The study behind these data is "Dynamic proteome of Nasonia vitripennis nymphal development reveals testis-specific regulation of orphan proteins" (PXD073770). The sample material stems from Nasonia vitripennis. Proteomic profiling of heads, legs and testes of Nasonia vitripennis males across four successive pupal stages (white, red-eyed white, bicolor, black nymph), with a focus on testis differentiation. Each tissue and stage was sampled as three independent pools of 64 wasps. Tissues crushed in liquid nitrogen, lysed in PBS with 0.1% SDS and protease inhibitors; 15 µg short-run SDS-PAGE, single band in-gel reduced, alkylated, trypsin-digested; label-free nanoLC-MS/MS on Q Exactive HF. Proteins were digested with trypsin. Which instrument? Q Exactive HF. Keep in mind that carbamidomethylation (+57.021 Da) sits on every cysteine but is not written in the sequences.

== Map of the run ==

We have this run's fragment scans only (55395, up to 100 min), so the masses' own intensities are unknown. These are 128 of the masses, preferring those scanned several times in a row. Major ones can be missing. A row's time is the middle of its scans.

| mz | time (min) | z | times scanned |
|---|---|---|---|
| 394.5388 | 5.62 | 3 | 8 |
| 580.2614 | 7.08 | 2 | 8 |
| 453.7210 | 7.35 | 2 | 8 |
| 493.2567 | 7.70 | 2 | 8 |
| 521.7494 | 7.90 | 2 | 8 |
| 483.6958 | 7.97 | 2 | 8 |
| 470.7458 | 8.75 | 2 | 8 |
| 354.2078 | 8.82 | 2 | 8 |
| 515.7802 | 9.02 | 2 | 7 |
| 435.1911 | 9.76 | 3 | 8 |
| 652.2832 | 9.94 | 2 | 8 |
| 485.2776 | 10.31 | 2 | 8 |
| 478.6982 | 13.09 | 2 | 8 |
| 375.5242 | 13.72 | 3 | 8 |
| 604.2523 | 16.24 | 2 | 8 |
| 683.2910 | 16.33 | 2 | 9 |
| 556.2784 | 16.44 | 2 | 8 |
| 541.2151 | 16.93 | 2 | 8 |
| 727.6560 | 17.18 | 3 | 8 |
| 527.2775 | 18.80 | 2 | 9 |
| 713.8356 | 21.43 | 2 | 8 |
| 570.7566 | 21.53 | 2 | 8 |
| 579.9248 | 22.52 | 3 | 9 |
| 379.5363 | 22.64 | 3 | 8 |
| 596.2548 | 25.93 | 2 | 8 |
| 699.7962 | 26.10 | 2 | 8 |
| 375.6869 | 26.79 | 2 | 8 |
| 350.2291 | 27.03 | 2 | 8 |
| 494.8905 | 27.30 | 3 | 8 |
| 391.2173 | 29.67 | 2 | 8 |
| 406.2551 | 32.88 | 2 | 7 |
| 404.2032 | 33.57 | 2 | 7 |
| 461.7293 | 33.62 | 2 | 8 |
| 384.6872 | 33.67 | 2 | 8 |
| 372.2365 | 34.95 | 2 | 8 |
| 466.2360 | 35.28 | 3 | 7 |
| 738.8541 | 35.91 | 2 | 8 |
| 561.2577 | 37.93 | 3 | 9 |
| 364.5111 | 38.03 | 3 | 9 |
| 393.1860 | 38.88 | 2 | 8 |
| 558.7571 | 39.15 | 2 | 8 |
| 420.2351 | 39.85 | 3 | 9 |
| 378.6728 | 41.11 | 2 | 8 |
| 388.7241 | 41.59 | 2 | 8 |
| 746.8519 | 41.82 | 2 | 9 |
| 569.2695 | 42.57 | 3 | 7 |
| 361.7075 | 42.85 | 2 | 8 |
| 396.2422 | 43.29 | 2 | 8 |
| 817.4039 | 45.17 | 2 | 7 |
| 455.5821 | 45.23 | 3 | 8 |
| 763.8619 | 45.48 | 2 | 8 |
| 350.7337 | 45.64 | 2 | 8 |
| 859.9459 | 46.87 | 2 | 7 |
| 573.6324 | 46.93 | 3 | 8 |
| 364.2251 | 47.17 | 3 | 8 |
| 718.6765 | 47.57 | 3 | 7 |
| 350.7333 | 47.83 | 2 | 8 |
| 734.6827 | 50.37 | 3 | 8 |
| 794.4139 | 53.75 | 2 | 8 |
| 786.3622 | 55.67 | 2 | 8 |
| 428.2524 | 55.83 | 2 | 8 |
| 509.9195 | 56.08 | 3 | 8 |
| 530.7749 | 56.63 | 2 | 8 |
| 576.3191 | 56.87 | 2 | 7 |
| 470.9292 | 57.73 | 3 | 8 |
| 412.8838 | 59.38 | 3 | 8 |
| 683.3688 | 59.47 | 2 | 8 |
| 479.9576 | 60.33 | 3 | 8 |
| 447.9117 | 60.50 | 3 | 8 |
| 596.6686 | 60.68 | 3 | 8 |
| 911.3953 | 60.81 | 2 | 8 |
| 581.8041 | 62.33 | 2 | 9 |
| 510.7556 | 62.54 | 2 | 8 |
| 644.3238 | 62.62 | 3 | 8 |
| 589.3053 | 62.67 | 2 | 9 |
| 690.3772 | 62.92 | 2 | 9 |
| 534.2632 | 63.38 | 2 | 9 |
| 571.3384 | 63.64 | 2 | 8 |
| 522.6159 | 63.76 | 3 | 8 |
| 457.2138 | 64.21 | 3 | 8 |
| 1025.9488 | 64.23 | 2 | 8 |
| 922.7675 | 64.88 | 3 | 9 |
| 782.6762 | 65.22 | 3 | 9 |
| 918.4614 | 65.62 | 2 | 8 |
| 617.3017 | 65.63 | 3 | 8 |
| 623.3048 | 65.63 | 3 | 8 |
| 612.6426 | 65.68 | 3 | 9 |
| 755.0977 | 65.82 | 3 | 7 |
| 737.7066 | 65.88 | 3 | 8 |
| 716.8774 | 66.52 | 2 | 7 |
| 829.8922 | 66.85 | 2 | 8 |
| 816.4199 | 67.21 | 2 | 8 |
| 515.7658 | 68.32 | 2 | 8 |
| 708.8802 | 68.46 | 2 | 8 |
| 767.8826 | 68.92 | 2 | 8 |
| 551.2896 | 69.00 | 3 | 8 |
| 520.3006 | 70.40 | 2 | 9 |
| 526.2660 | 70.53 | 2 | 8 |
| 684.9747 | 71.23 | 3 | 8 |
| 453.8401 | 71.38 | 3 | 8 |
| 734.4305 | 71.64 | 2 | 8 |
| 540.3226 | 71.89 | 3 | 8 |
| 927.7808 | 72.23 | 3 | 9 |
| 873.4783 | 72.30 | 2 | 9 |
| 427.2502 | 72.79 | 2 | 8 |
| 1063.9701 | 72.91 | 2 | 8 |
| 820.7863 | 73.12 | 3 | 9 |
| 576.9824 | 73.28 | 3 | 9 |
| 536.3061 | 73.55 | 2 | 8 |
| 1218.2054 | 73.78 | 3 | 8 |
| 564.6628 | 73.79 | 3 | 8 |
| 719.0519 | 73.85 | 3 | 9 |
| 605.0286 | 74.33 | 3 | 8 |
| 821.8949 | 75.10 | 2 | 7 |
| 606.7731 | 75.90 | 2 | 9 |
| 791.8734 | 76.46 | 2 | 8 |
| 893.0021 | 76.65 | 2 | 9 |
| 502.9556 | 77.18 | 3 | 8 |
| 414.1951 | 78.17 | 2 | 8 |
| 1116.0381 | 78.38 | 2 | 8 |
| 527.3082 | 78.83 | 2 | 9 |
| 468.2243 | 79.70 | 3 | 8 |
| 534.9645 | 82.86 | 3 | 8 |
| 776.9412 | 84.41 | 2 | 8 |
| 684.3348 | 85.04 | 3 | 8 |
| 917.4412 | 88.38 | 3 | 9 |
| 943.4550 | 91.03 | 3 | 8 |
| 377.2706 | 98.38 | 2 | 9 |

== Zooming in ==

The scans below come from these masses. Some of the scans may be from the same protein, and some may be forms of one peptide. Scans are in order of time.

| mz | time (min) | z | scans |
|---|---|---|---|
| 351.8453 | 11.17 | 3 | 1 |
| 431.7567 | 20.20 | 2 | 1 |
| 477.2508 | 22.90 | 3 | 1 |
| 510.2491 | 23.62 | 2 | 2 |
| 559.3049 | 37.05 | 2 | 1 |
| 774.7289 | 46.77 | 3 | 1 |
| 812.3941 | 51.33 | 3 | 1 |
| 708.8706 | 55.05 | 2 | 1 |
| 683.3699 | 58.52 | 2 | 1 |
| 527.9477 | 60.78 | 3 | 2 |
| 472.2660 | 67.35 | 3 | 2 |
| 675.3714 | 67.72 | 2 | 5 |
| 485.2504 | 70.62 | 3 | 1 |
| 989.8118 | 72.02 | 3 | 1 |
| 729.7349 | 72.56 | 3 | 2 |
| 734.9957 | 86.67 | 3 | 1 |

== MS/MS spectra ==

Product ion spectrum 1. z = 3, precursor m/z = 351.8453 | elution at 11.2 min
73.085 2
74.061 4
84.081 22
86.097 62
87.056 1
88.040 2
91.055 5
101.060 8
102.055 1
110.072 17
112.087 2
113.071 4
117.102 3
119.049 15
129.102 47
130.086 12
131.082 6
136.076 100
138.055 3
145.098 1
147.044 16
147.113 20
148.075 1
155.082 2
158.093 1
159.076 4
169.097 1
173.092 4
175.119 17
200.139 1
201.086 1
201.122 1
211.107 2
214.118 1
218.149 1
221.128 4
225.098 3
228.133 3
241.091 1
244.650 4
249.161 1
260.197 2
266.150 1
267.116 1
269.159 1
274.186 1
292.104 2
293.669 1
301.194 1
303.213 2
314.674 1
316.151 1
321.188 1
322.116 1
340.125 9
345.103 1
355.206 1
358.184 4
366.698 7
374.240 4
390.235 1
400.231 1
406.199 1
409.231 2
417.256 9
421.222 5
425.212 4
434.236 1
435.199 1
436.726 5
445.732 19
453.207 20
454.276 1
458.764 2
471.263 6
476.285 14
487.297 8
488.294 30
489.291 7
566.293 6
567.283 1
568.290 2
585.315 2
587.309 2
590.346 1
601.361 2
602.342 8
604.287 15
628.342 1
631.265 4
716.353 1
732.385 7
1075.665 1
Annotation: y1 147.113, y1++ 74.061, y2 260.197, y3 374.240, y5 604.287, y6 732.385, y6++ 366.698, y8++ 445.732, y1-H2O 129.102, y1-NH3 130.086, y4-H2O 471.263, y6-NH3++ 358.184, y8-H2O++ 436.726, internal-GT-CO 131.082, internal-GT 159.076, internal-NI-CO 200.139, internal-NI 228.133, internal-DDN 345.103, imm. K-NH3 84.081, imm. L/I 86.097, imm. N 87.056, imm. D 88.040, imm. Y 136.076
Sequence: YGTKDDNIK
How sure: 0.99
Source protein: Heat shock protein 83 (100114164, A0A7M7G1R4)

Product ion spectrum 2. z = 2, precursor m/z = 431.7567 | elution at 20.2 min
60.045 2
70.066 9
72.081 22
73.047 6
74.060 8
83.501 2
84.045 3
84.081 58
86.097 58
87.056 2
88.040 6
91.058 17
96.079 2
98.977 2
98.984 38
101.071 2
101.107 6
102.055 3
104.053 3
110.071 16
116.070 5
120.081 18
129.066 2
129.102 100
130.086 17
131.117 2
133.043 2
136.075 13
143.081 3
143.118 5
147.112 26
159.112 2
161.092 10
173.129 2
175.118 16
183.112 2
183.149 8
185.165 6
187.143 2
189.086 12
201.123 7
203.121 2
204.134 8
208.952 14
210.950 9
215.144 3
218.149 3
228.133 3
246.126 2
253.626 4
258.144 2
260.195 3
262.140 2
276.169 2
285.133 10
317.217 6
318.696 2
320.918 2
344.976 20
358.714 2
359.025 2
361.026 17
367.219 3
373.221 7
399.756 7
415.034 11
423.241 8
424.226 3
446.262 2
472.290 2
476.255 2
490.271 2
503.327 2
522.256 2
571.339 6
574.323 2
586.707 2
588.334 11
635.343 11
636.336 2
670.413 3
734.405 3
Annotation: y1 147.112, y2 260.195, y4 522.256, y5 635.343, y6 734.405, y1-H2O 129.102, y1-NH3 130.086, y5-CH4SO 571.339, y6-CH4SO 670.413, a1 101.107, p-CH4SO++ 399.756, p-NH3++ 423.241, imm. V 72.081, imm. K-NH3 84.081, imm. L/I 86.097, imm. D 88.040, imm. M 104.053
Sequence: KVLDM[+15.9949]IK
How sure: 0.95
Source protein: Heat shock protein 83 (100114164, A0A7M7G1R4)

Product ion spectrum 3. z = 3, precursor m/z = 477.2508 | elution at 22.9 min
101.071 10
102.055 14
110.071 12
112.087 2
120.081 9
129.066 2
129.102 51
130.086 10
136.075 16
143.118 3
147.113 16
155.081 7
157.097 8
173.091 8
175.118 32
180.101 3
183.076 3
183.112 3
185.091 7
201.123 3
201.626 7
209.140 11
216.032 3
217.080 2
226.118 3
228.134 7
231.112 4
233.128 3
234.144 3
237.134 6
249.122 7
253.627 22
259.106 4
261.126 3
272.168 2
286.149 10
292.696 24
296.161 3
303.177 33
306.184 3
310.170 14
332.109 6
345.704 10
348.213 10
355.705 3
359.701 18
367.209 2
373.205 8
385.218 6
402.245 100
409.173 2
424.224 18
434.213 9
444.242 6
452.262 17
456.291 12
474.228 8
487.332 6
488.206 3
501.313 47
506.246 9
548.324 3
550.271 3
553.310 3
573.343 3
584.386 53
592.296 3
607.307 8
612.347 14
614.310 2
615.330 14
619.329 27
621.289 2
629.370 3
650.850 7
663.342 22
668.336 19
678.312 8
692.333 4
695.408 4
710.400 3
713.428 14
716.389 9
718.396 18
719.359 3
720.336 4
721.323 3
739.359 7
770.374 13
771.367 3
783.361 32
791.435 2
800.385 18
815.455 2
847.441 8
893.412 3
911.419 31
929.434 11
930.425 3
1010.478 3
Annotation: y1 175.118, y2 303.177, y3 402.245, y3++ 201.626, y4 501.313, y5 629.370, y10++ 615.330, y11++ 650.850, b8 929.434, y2-NH3 286.149, y3-NH3 385.218, y5-NH3 612.347, b2-H2O 183.076, b3-H2O 296.161, b4-H2O 452.262, b5-H2O 553.310, b6-H2O 668.336, b7-H2O 783.361, b8-H2O 911.419, a1 102.055, a2 173.091, internal-TDD 332.109, internal-RTDD 488.206, imm. Q 101.071, imm. R-NH3 112.087
Sequence: EALRTDDQVVQR
How sure: 0.99
Source protein: Heat shock protein 83 (100114164, A0A7M7G1R4)

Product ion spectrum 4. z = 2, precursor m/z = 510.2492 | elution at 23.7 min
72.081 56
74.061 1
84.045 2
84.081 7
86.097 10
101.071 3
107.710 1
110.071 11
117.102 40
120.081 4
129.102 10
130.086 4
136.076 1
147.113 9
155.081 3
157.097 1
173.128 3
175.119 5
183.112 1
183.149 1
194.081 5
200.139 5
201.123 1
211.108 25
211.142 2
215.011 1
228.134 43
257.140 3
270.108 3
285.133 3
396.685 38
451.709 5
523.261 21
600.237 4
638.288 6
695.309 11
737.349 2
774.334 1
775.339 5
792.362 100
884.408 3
Annotation: y1 175.119, y4 523.261, y5 638.288, y6 695.309, y7 792.362, y7++ 396.685, b2 228.134, y7-NH3 775.339, y8-H2O++ 451.709, b2-NH3 211.108, a2 200.139, internal-PG 155.081, internal-PGD 270.108, imm. V 72.081, imm. Q-NH3 84.045, imm. Q 101.071, imm. F 120.081
Sequence: VQPGDSFNR
How sure: 0.99
Source protein: Heat shock protein 83 (100114164, A0A7M7G1R4)

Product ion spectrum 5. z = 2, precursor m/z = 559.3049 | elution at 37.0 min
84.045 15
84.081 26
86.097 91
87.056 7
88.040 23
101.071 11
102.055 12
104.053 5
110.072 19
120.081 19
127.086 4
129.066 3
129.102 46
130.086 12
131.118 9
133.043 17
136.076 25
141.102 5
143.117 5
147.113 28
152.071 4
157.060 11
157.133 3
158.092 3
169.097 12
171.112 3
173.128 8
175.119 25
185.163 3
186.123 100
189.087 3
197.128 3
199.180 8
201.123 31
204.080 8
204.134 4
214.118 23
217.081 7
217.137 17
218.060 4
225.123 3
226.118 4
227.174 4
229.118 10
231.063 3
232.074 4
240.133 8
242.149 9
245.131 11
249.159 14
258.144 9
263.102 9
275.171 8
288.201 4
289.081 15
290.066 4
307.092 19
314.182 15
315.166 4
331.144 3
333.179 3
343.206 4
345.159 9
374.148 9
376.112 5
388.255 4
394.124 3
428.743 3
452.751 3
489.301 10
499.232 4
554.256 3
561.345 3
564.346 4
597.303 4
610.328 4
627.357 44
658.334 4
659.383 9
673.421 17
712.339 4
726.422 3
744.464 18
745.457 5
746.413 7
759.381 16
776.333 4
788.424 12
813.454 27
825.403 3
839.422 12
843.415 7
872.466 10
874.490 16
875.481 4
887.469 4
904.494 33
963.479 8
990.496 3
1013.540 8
Annotation: y1 147.113, y2 275.171, y3 388.255, y4 489.301, y6 673.421, y7 744.464, y8 904.494, y8++ 452.751, b2 214.118, b3 374.148, y1-H2O 129.102, y1-NH3 130.086, y2-NH3 258.144, y8-NH3 887.469, b7-H2O 712.339, a1 87.056, a2 186.123, internal-VCA 331.144, internal-CAI 345.159, imm. Q-NH3 84.045, imm. K-NH3 84.081, imm. L/I 86.097, imm. Q 101.071, imm. C(cam) 133.043
Sequence: NVCAIATIQK
How sure: 0.99
Source protein: WD repeat domain phosphoinositide-interacting protein 2 (A0A7M7PXE8)

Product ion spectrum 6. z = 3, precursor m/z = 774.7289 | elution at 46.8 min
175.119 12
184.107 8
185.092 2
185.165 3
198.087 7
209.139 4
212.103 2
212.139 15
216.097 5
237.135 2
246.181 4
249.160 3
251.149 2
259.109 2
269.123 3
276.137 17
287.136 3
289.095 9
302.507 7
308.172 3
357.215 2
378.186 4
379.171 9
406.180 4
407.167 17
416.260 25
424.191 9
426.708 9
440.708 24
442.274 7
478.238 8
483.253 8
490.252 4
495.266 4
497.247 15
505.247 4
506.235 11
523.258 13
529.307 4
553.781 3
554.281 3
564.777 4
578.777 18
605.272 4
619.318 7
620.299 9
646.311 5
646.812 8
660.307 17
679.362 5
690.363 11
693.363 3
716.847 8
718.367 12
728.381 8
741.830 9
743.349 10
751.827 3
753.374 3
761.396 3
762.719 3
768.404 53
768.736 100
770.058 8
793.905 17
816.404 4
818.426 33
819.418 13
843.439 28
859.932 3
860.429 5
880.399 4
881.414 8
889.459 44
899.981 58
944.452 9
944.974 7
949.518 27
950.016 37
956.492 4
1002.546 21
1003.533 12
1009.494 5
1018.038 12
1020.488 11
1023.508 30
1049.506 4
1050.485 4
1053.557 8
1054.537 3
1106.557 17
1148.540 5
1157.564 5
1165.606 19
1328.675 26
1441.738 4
Annotation: y2 246.181, y4 490.252, y6 690.363, y7 761.396, y8 818.426, y9 889.459, y10 1002.546, y11 1165.606, y12 1328.675, y13 1441.738, y18++ 1023.508, b2 276.137, b6 743.349, b7 880.399, b7++ 440.708, b8++ 497.247, b9++ 578.777, b10++ 660.307, b11++ 716.847, b14++ 816.404, b15++ 859.932, y3-H2O 357.215, b2-CH4SO 212.139, b2-NH3 259.109, internal-GAS-H2O 198.087, internal-GAS 216.097, internal-AGAS 287.136, b15++ iso1 860.429
Sequence: M[+15.9949]KPNQQHIYYIAGASIDEVK isolated at M+1
How sure: 0.99
Source protein: Heat shock protein 83 (100114164, A0A7M7G1R4)

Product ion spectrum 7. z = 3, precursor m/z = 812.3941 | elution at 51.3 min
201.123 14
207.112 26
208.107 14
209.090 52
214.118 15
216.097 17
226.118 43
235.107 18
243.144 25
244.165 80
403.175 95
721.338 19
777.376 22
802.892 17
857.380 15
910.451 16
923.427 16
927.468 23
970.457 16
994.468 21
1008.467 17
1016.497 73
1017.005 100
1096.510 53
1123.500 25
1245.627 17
Annotation: none
Sequence: not identified

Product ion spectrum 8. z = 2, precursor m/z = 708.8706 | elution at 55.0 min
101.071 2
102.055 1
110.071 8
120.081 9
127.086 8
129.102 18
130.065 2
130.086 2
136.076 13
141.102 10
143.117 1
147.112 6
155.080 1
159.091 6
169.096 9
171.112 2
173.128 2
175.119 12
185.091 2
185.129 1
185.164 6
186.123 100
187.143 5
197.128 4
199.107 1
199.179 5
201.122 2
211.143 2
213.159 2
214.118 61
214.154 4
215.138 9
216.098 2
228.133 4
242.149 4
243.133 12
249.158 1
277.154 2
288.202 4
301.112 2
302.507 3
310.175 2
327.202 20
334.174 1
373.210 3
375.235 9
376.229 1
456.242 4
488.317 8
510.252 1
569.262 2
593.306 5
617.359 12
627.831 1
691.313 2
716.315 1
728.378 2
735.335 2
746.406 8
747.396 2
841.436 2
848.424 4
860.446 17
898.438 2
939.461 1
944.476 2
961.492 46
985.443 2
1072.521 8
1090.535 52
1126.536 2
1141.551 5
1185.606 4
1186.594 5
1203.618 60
Annotation: y1 175.119, y2 288.202, y3 375.235, y4 488.317, y5 617.359, y6 746.406, y7 860.446, y8 961.492, y9 1090.535, y10 1203.618, b2 214.118, b3 327.202, b4 456.242, y9-H2O 1072.521, y10-H2O 1185.606, y10-NH3 1186.594, y10-H2O++ 593.306, b3-NH3 310.175, a2 186.123, internal-LS-CO 173.128, internal-VL-CO 185.164, internal-LS 201.122, internal-VL 213.159, internal-LE-CO 215.138, internal-TN 216.098, internal-LE 243.133, imm. E 102.055
Sequence: NVLETNEELSIR
How sure: 0.99
Source protein: Heat shock protein 83 (100114164, A0A7M7G1R4)

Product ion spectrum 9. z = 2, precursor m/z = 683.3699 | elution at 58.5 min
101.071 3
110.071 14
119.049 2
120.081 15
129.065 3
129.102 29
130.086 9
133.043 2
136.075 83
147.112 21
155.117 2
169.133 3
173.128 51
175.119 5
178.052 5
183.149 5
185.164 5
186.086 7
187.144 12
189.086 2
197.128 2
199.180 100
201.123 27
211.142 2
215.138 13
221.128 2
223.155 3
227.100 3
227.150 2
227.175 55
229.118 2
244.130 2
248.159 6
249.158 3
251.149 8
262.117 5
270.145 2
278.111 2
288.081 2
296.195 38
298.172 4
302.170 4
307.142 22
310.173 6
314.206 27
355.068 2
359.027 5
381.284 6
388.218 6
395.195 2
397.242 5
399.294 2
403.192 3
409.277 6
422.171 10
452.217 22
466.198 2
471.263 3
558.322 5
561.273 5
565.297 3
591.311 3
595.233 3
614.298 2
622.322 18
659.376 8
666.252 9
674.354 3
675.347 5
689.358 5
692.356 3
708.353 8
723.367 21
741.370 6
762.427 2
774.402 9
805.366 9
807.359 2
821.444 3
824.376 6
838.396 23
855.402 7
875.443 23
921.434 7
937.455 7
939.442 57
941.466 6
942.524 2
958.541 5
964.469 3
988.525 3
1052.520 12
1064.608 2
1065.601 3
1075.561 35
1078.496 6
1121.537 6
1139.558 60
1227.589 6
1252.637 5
Annotation: y1 147.112, y2 248.159, y3 395.195, y4 452.217, y5 565.297, y6 622.322, y7 723.367, y8 838.396, y9 939.442, y10 1052.520, y11 1139.558, y12 1252.637, b2 227.175, b3 314.206, y1-H2O 129.102, y1-NH3 130.086, y4-CH4SO 388.218, y6-CH4SO 558.322, y8-CH4SO 774.402, y9-CH4SO 875.443, y9-H2O 921.434, y10-CH4SO 988.525, y11-CH4SO 1075.561, y11-H2O 1121.537, y11-H2O++ 561.273, b3-H2O 296.195, b4-H2O 409.277, a2 199.180, p-H2O++ 674.354, internal-LS-CO 173.128, internal-IT-CO 187.144, internal-IT-H2O 197.128, internal-LS 201.123, internal-IT 215.138, internal-SIT 302.170
Sequence: ILSITDTGIGM[+15.9949]TK
How sure: 0.99
Source protein: Heat shock protein 83 (100114164, A0A7M7G1R4)

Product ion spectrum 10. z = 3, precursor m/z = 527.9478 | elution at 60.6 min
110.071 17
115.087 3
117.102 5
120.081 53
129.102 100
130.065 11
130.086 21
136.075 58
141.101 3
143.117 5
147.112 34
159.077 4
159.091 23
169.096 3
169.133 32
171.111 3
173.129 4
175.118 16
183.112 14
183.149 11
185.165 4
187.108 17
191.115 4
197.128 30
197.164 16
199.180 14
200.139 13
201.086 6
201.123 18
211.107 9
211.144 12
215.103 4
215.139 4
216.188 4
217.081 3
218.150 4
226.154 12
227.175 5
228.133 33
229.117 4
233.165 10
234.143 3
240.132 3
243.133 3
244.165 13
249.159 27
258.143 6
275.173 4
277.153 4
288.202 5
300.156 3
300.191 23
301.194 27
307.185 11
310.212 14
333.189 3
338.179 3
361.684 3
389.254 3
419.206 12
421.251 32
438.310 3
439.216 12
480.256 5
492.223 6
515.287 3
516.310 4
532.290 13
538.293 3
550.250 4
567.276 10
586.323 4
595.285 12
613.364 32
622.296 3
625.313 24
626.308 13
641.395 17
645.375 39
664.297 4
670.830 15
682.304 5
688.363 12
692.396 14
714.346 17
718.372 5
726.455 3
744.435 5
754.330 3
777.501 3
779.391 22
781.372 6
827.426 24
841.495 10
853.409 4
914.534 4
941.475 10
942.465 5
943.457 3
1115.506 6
Annotation: y1 147.112, y2 333.189, y3 480.256, y4 595.285, y8 1115.506, y9++ 622.296, y10++ 670.830, b11++ 718.372, y1-H2O 129.102, y1-NH3 130.086, y6-H2O 853.409, imm. F 120.081, imm. Y 136.075, imm. W 159.091
Sequence: KIPKEDYLDFWK
How sure: 0.99
Source protein: Heat shock protein 83 (100114164, A0A7M7G1R4)
Probable co-eluting peptide: LNIFQYEK, charge 2, m/z 527.78; its peaks: b2 228.133, y3 439.216, y4 567.276, y5 714.346, y6 827.426, y7 941.475

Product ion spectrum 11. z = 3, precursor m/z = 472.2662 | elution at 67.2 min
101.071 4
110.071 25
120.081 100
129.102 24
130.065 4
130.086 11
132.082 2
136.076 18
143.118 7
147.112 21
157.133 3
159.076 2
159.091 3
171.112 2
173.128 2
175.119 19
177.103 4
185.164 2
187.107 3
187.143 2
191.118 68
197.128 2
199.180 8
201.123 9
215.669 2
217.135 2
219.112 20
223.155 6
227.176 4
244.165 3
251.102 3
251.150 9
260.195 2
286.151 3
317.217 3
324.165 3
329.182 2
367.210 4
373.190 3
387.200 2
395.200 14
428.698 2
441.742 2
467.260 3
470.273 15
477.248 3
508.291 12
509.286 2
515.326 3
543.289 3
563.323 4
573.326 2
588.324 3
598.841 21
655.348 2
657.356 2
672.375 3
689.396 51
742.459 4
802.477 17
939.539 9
Annotation: y1 147.112, y2 260.195, y3 317.217, y6 689.396, y7 802.477, y8 939.539, y8++ 470.273, y10++ 563.323, y11++ 598.841, y12++ 672.375, b2 219.112, y1-H2O 129.102, y1-NH3 130.086, a2 191.118, internal-GL-CO 143.118, internal-AS 159.076, internal-GL 171.112, internal-SV 187.107, internal-HL-CO 223.155, internal-HL 251.150, internal-SVH 324.165, internal-ASVH 395.200, internal-PFQGL 543.289, imm. Q 101.071, imm. H 110.071, imm. F 120.081
Sequence: AFASVHLPFQGLK
How sure: 0.99
Source protein: WD repeat domain phosphoinositide-interacting protein 2 (A0A7M7PXE8)

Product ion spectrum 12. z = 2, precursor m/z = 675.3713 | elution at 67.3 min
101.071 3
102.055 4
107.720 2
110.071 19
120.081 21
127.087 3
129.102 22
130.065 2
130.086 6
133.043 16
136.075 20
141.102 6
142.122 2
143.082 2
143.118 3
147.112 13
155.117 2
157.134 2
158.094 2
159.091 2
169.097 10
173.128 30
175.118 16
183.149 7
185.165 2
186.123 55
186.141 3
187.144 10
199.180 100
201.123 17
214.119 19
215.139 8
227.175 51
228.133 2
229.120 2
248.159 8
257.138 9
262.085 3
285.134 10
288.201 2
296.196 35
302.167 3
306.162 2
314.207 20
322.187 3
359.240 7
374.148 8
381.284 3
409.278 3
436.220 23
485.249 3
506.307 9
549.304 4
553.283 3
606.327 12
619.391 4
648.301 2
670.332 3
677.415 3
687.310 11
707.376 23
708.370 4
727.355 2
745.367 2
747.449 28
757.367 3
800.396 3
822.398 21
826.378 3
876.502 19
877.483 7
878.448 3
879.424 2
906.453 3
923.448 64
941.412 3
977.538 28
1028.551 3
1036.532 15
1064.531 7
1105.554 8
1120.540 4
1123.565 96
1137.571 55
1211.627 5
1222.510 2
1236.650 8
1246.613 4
Relative to scan 9, the neutral mass is about 16.00 Da lighter. Shared peaks include scan 9's b2, b3, y1 and y2. Moved by the same mass: scan 9's y4 to 436.220, y5 to 549.304, y6 to 606.327, y7 to 707.376, y8 to 822.398.
Annotation: y1 147.112, y2 248.159, y4 436.220, y5 549.304, y6 606.327, y7 707.376, y8 822.398, y9 923.448, y10 1036.532, y11 1123.565, y12 1236.650, b2 227.175, b3 314.207, y1-H2O 129.102, y1-NH3 130.086, y11-H2O 1105.554, y11-H2O++ 553.283, b3-H2O 296.196, b4-H2O 409.278, a2 199.180, internal-LS-CO 173.128, internal-IT-CO 187.144, internal-LS 201.123, internal-IT 215.139, internal-GIG 228.133
Sequence: ILSITDTGIGMTK
How sure: 0.99
Source protein: Heat shock protein 83 (100114164, A0A7M7G1R4)
Probable co-eluting peptide: NVCTEAGLFAIR, charge 2, m/z 675.85; its peaks: y1 175.118, b2 214.119, y2 288.201, y3 359.240, b3 374.148, y4 506.307, y5 619.391, y7 747.449, y9 977.538, y10 1137.571

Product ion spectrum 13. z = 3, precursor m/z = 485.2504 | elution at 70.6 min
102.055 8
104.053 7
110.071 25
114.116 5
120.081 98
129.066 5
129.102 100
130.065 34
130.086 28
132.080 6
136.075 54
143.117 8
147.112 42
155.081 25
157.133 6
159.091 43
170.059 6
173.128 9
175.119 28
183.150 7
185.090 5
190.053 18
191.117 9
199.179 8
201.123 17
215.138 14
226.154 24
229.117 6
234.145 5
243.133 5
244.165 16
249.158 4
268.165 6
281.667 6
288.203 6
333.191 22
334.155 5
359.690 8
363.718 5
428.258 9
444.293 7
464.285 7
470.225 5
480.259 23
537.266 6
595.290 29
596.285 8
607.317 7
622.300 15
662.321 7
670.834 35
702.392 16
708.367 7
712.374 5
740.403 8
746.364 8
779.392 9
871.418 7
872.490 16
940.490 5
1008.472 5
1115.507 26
Against scan 10, this peptide measures about 128.09 Da lighter. Recurring here: scan 10's y1, y2, y3, y4, y8, y9++ and y10++.
Annotation: y1 147.112, y2 333.191, y3 480.259, y4 595.290, y5 708.367, y6 871.418, y8 1115.507, y9++ 622.300, y10++ 670.834, b6 746.364, y1-H2O 129.102, y1-NH3 130.086, y10-NH3++ 662.321, a2 183.150, internal-LD-CO 201.123, internal-PK 226.154, internal-LD 229.117, internal-FW 334.155, internal-PKED 470.225, imm. E 102.055, imm. F 120.081, imm. Y 136.075, imm. W 159.091
Sequence: IPKEDYLDFWK
How sure: 0.99
Source protein: Heat shock protein 83 (100114164, A0A7M7G1R4)

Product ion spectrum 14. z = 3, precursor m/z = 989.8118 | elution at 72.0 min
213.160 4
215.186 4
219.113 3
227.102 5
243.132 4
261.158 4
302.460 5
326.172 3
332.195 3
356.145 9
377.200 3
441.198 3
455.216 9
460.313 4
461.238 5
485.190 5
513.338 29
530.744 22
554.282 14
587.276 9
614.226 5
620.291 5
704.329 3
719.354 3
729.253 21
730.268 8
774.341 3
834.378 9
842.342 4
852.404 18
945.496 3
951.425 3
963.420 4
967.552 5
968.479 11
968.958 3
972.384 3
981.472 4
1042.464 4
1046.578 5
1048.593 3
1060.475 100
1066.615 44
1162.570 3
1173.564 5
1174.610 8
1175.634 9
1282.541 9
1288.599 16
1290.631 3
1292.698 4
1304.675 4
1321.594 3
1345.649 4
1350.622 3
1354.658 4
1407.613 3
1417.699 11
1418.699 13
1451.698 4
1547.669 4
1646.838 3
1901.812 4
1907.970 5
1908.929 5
Annotation: y3 377.200, y5 620.291, y6 719.354, y7 834.378, y8 963.420, y9 1060.475, y9++ 530.744, y10 1173.564, y10++ 587.276, y11 1288.599, y16 1901.812, y16++ 951.425, b5 513.338, b9 967.552, b10 1066.615, b12 1292.698, b17 1907.970, y9-H2O 1042.464, b10-H2O 1048.593, internal-PE 227.102, internal-PLD 326.172, internal-PEE 356.145, internal-DEVP 441.198, internal-PLDE 455.216, internal-PEEE 485.190, internal-PLDEV 554.282, internal-PEEEE 614.226, internal-PEEEED 729.253
Sequence: KTLGIPLDEVPEEEEDLPEDVNETEK
How sure: 0.90
Source protein: Heat shock protein 83 (100114164, A0A7M7G1R4)

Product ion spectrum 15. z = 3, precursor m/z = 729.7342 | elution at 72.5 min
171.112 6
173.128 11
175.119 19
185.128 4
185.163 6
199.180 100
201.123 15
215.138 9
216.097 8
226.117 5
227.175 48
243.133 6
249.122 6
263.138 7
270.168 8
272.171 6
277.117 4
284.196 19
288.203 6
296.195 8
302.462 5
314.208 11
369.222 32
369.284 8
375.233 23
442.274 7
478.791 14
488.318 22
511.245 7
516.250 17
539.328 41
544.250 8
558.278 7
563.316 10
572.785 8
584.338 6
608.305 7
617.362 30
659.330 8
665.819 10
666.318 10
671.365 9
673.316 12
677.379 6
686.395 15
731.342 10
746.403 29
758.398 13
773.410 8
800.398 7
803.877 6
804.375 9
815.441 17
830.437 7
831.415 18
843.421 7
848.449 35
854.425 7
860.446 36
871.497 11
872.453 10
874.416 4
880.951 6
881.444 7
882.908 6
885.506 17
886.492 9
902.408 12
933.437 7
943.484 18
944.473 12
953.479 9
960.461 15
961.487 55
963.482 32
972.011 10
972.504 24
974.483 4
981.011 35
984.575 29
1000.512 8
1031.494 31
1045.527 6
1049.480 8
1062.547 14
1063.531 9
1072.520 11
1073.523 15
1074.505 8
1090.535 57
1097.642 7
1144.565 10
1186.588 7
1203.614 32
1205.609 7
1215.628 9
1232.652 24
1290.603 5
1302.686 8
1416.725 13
Relative to scan 8, this peptide measures about 770.45 Da heavier. Recurring here: scan 8's y3, y4, y5, y6, y7, y8, y9 and y10. Shifted by that mass: that scan's b2 to 984.575 (b9 here), b3 to 1097.642 (b10 here).
Annotation: y1 175.119, y2 288.203, y3 375.233, y4 488.318, y5 617.362, y6 746.403, y7 860.446, y8 961.487, y9 1090.535, y10 1203.614, y11 1302.686, y12 1416.725, y14++ 830.437, y15++ 880.951, y17++ 981.011, b2 227.175, b3 314.208, b8 885.506, b9 984.575, b10 1097.642, y7-NH3 843.421, y8-H2O 943.484, y8-NH3 944.473, y9-H2O 1072.520, y10-NH3 1186.588, y17-H2O++ 972.011, y17-NH3++ 972.504, b3-H2O 296.195, a2 199.180, internal-LS-CO 173.128, internal-LS 201.123, internal-LT 215.138, internal-TN 216.097, internal-LE 243.133
Sequence: LLSLTDKNVLETNEELSIR
How sure: 0.99
Source protein: Heat shock protein 83 (100114164, A0A7M7G1R4)
Probable co-eluting peptide: IIGLVDPSTPTFAK, charge 2, m/z 729.91; its peaks: b3 284.196, y5 563.316, y8 848.449, y9 963.482, y10 1062.547, y12 1232.652

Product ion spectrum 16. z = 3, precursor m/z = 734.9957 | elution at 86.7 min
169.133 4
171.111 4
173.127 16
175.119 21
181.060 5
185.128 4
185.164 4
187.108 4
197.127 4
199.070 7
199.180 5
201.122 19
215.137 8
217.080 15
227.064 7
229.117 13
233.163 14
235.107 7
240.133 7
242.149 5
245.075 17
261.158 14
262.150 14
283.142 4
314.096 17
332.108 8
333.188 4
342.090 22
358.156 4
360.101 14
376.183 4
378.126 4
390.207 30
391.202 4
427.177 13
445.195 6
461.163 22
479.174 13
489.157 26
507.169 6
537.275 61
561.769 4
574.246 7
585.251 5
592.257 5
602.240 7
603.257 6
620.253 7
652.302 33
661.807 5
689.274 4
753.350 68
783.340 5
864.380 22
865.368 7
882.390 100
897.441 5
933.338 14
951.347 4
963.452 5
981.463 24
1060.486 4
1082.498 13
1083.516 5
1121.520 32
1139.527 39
Annotation: y1 175.119, y2 262.150, y3 333.188, y4 390.207, y5 537.275, y6 652.302, y7 753.350, y8 882.390, y9 981.463, y10 1082.498, y11 1139.527, b2 245.075, b3 360.101, b4 507.169, b5 620.253, b8 951.347, y8-H2O 864.380, y8-NH3 865.368, y9-H2O 963.452, y11-H2O 1121.520, y13-NH3++ 661.807, b2-H2O 227.064, b3-H2O 342.090, b4-H2O 489.157, b5-H2O 602.240, b8-H2O 933.338, a2 217.080, a3 332.108, a4 479.174, a5 592.257, internal-IG 171.111, internal-SI-CO 173.127, internal-SI 201.122, internal-ID 229.117, internal-FI-CO 233.163, internal-FI 261.158, internal-IDE 358.156, internal-DFI 376.183, internal-DDF 378.126
Sequence: EDDFIDESIGTVETDFGASR
How sure: 0.99
Source protein: Heat shock protein 83 (100114164, A0A7M7G1R4)

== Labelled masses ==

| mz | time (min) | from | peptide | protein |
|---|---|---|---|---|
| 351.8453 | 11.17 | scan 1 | YGTKDDNIK | Heat shock protein 83 (A0A7M7G1R4) |
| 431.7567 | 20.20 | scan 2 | KVLDM[+15.9949]IK | Heat shock protein 83 (A0A7M7G1R4) |
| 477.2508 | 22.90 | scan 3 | EALRTDDQVVQR | Heat shock protein 83 (A0A7M7G1R4) |
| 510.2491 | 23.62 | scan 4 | VQPGDSFNR | Heat shock protein 83 (A0A7M7G1R4) |
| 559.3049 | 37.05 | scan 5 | NVCAIATIQK | WD repeat domain phosphoinositide-interacting protein 2 (A0A7M7PXE8) |
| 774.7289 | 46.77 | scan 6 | M[+15.9949]KPNQQHIYYIAGASIDEVK isolated at M+1 | Heat shock protein 83 (A0A7M7G1R4) |
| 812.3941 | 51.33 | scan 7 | unlabelled | - |
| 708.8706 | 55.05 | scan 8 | NVLETNEELSIR | Heat shock protein 83 (A0A7M7G1R4) |
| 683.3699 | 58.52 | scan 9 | ILSITDTGIGM[+15.9949]TK | Heat shock protein 83 (A0A7M7G1R4) |
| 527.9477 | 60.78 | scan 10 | KIPKEDYLDFWK | Heat shock protein 83 (A0A7M7G1R4) |
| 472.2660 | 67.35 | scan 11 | AFASVHLPFQGLK | WD repeat domain phosphoinositide-interacting protein 2 (A0A7M7PXE8) |
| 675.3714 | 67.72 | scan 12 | ILSITDTGIGMTK | Heat shock protein 83 (A0A7M7G1R4) |
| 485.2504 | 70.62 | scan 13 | IPKEDYLDFWK | Heat shock protein 83 (A0A7M7G1R4) |
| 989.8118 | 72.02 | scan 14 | KTLGIPLDEVPEEEEDLPEDVNETEK | Heat shock protein 83 (A0A7M7G1R4) |
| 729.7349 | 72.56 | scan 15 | LLSLTDKNVLETNEELSIR | Heat shock protein 83 (A0A7M7G1R4) |
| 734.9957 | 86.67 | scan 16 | EDDFIDESIGTVETDFGASR | Heat shock protein 83 (A0A7M7G1R4) |

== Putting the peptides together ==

- Scans 1, 2, 3, 4, 6, 8, 9, 10, 12, 13, 14, 15 and 16: 12 peptides of Heat shock protein 83 (100114164, A0A7M7G1R4). These scans cover residues 21-52, 118-136, 145-157, 397-414, 471-489, 533-552 and 746-771 of its 790 residues.
- Scans 5 and 11: 2 peptides of WD repeat domain phosphoinositide-interacting protein 2 (A0A7M7PXE8). These scans cover residues 330-352 of its 479 residues.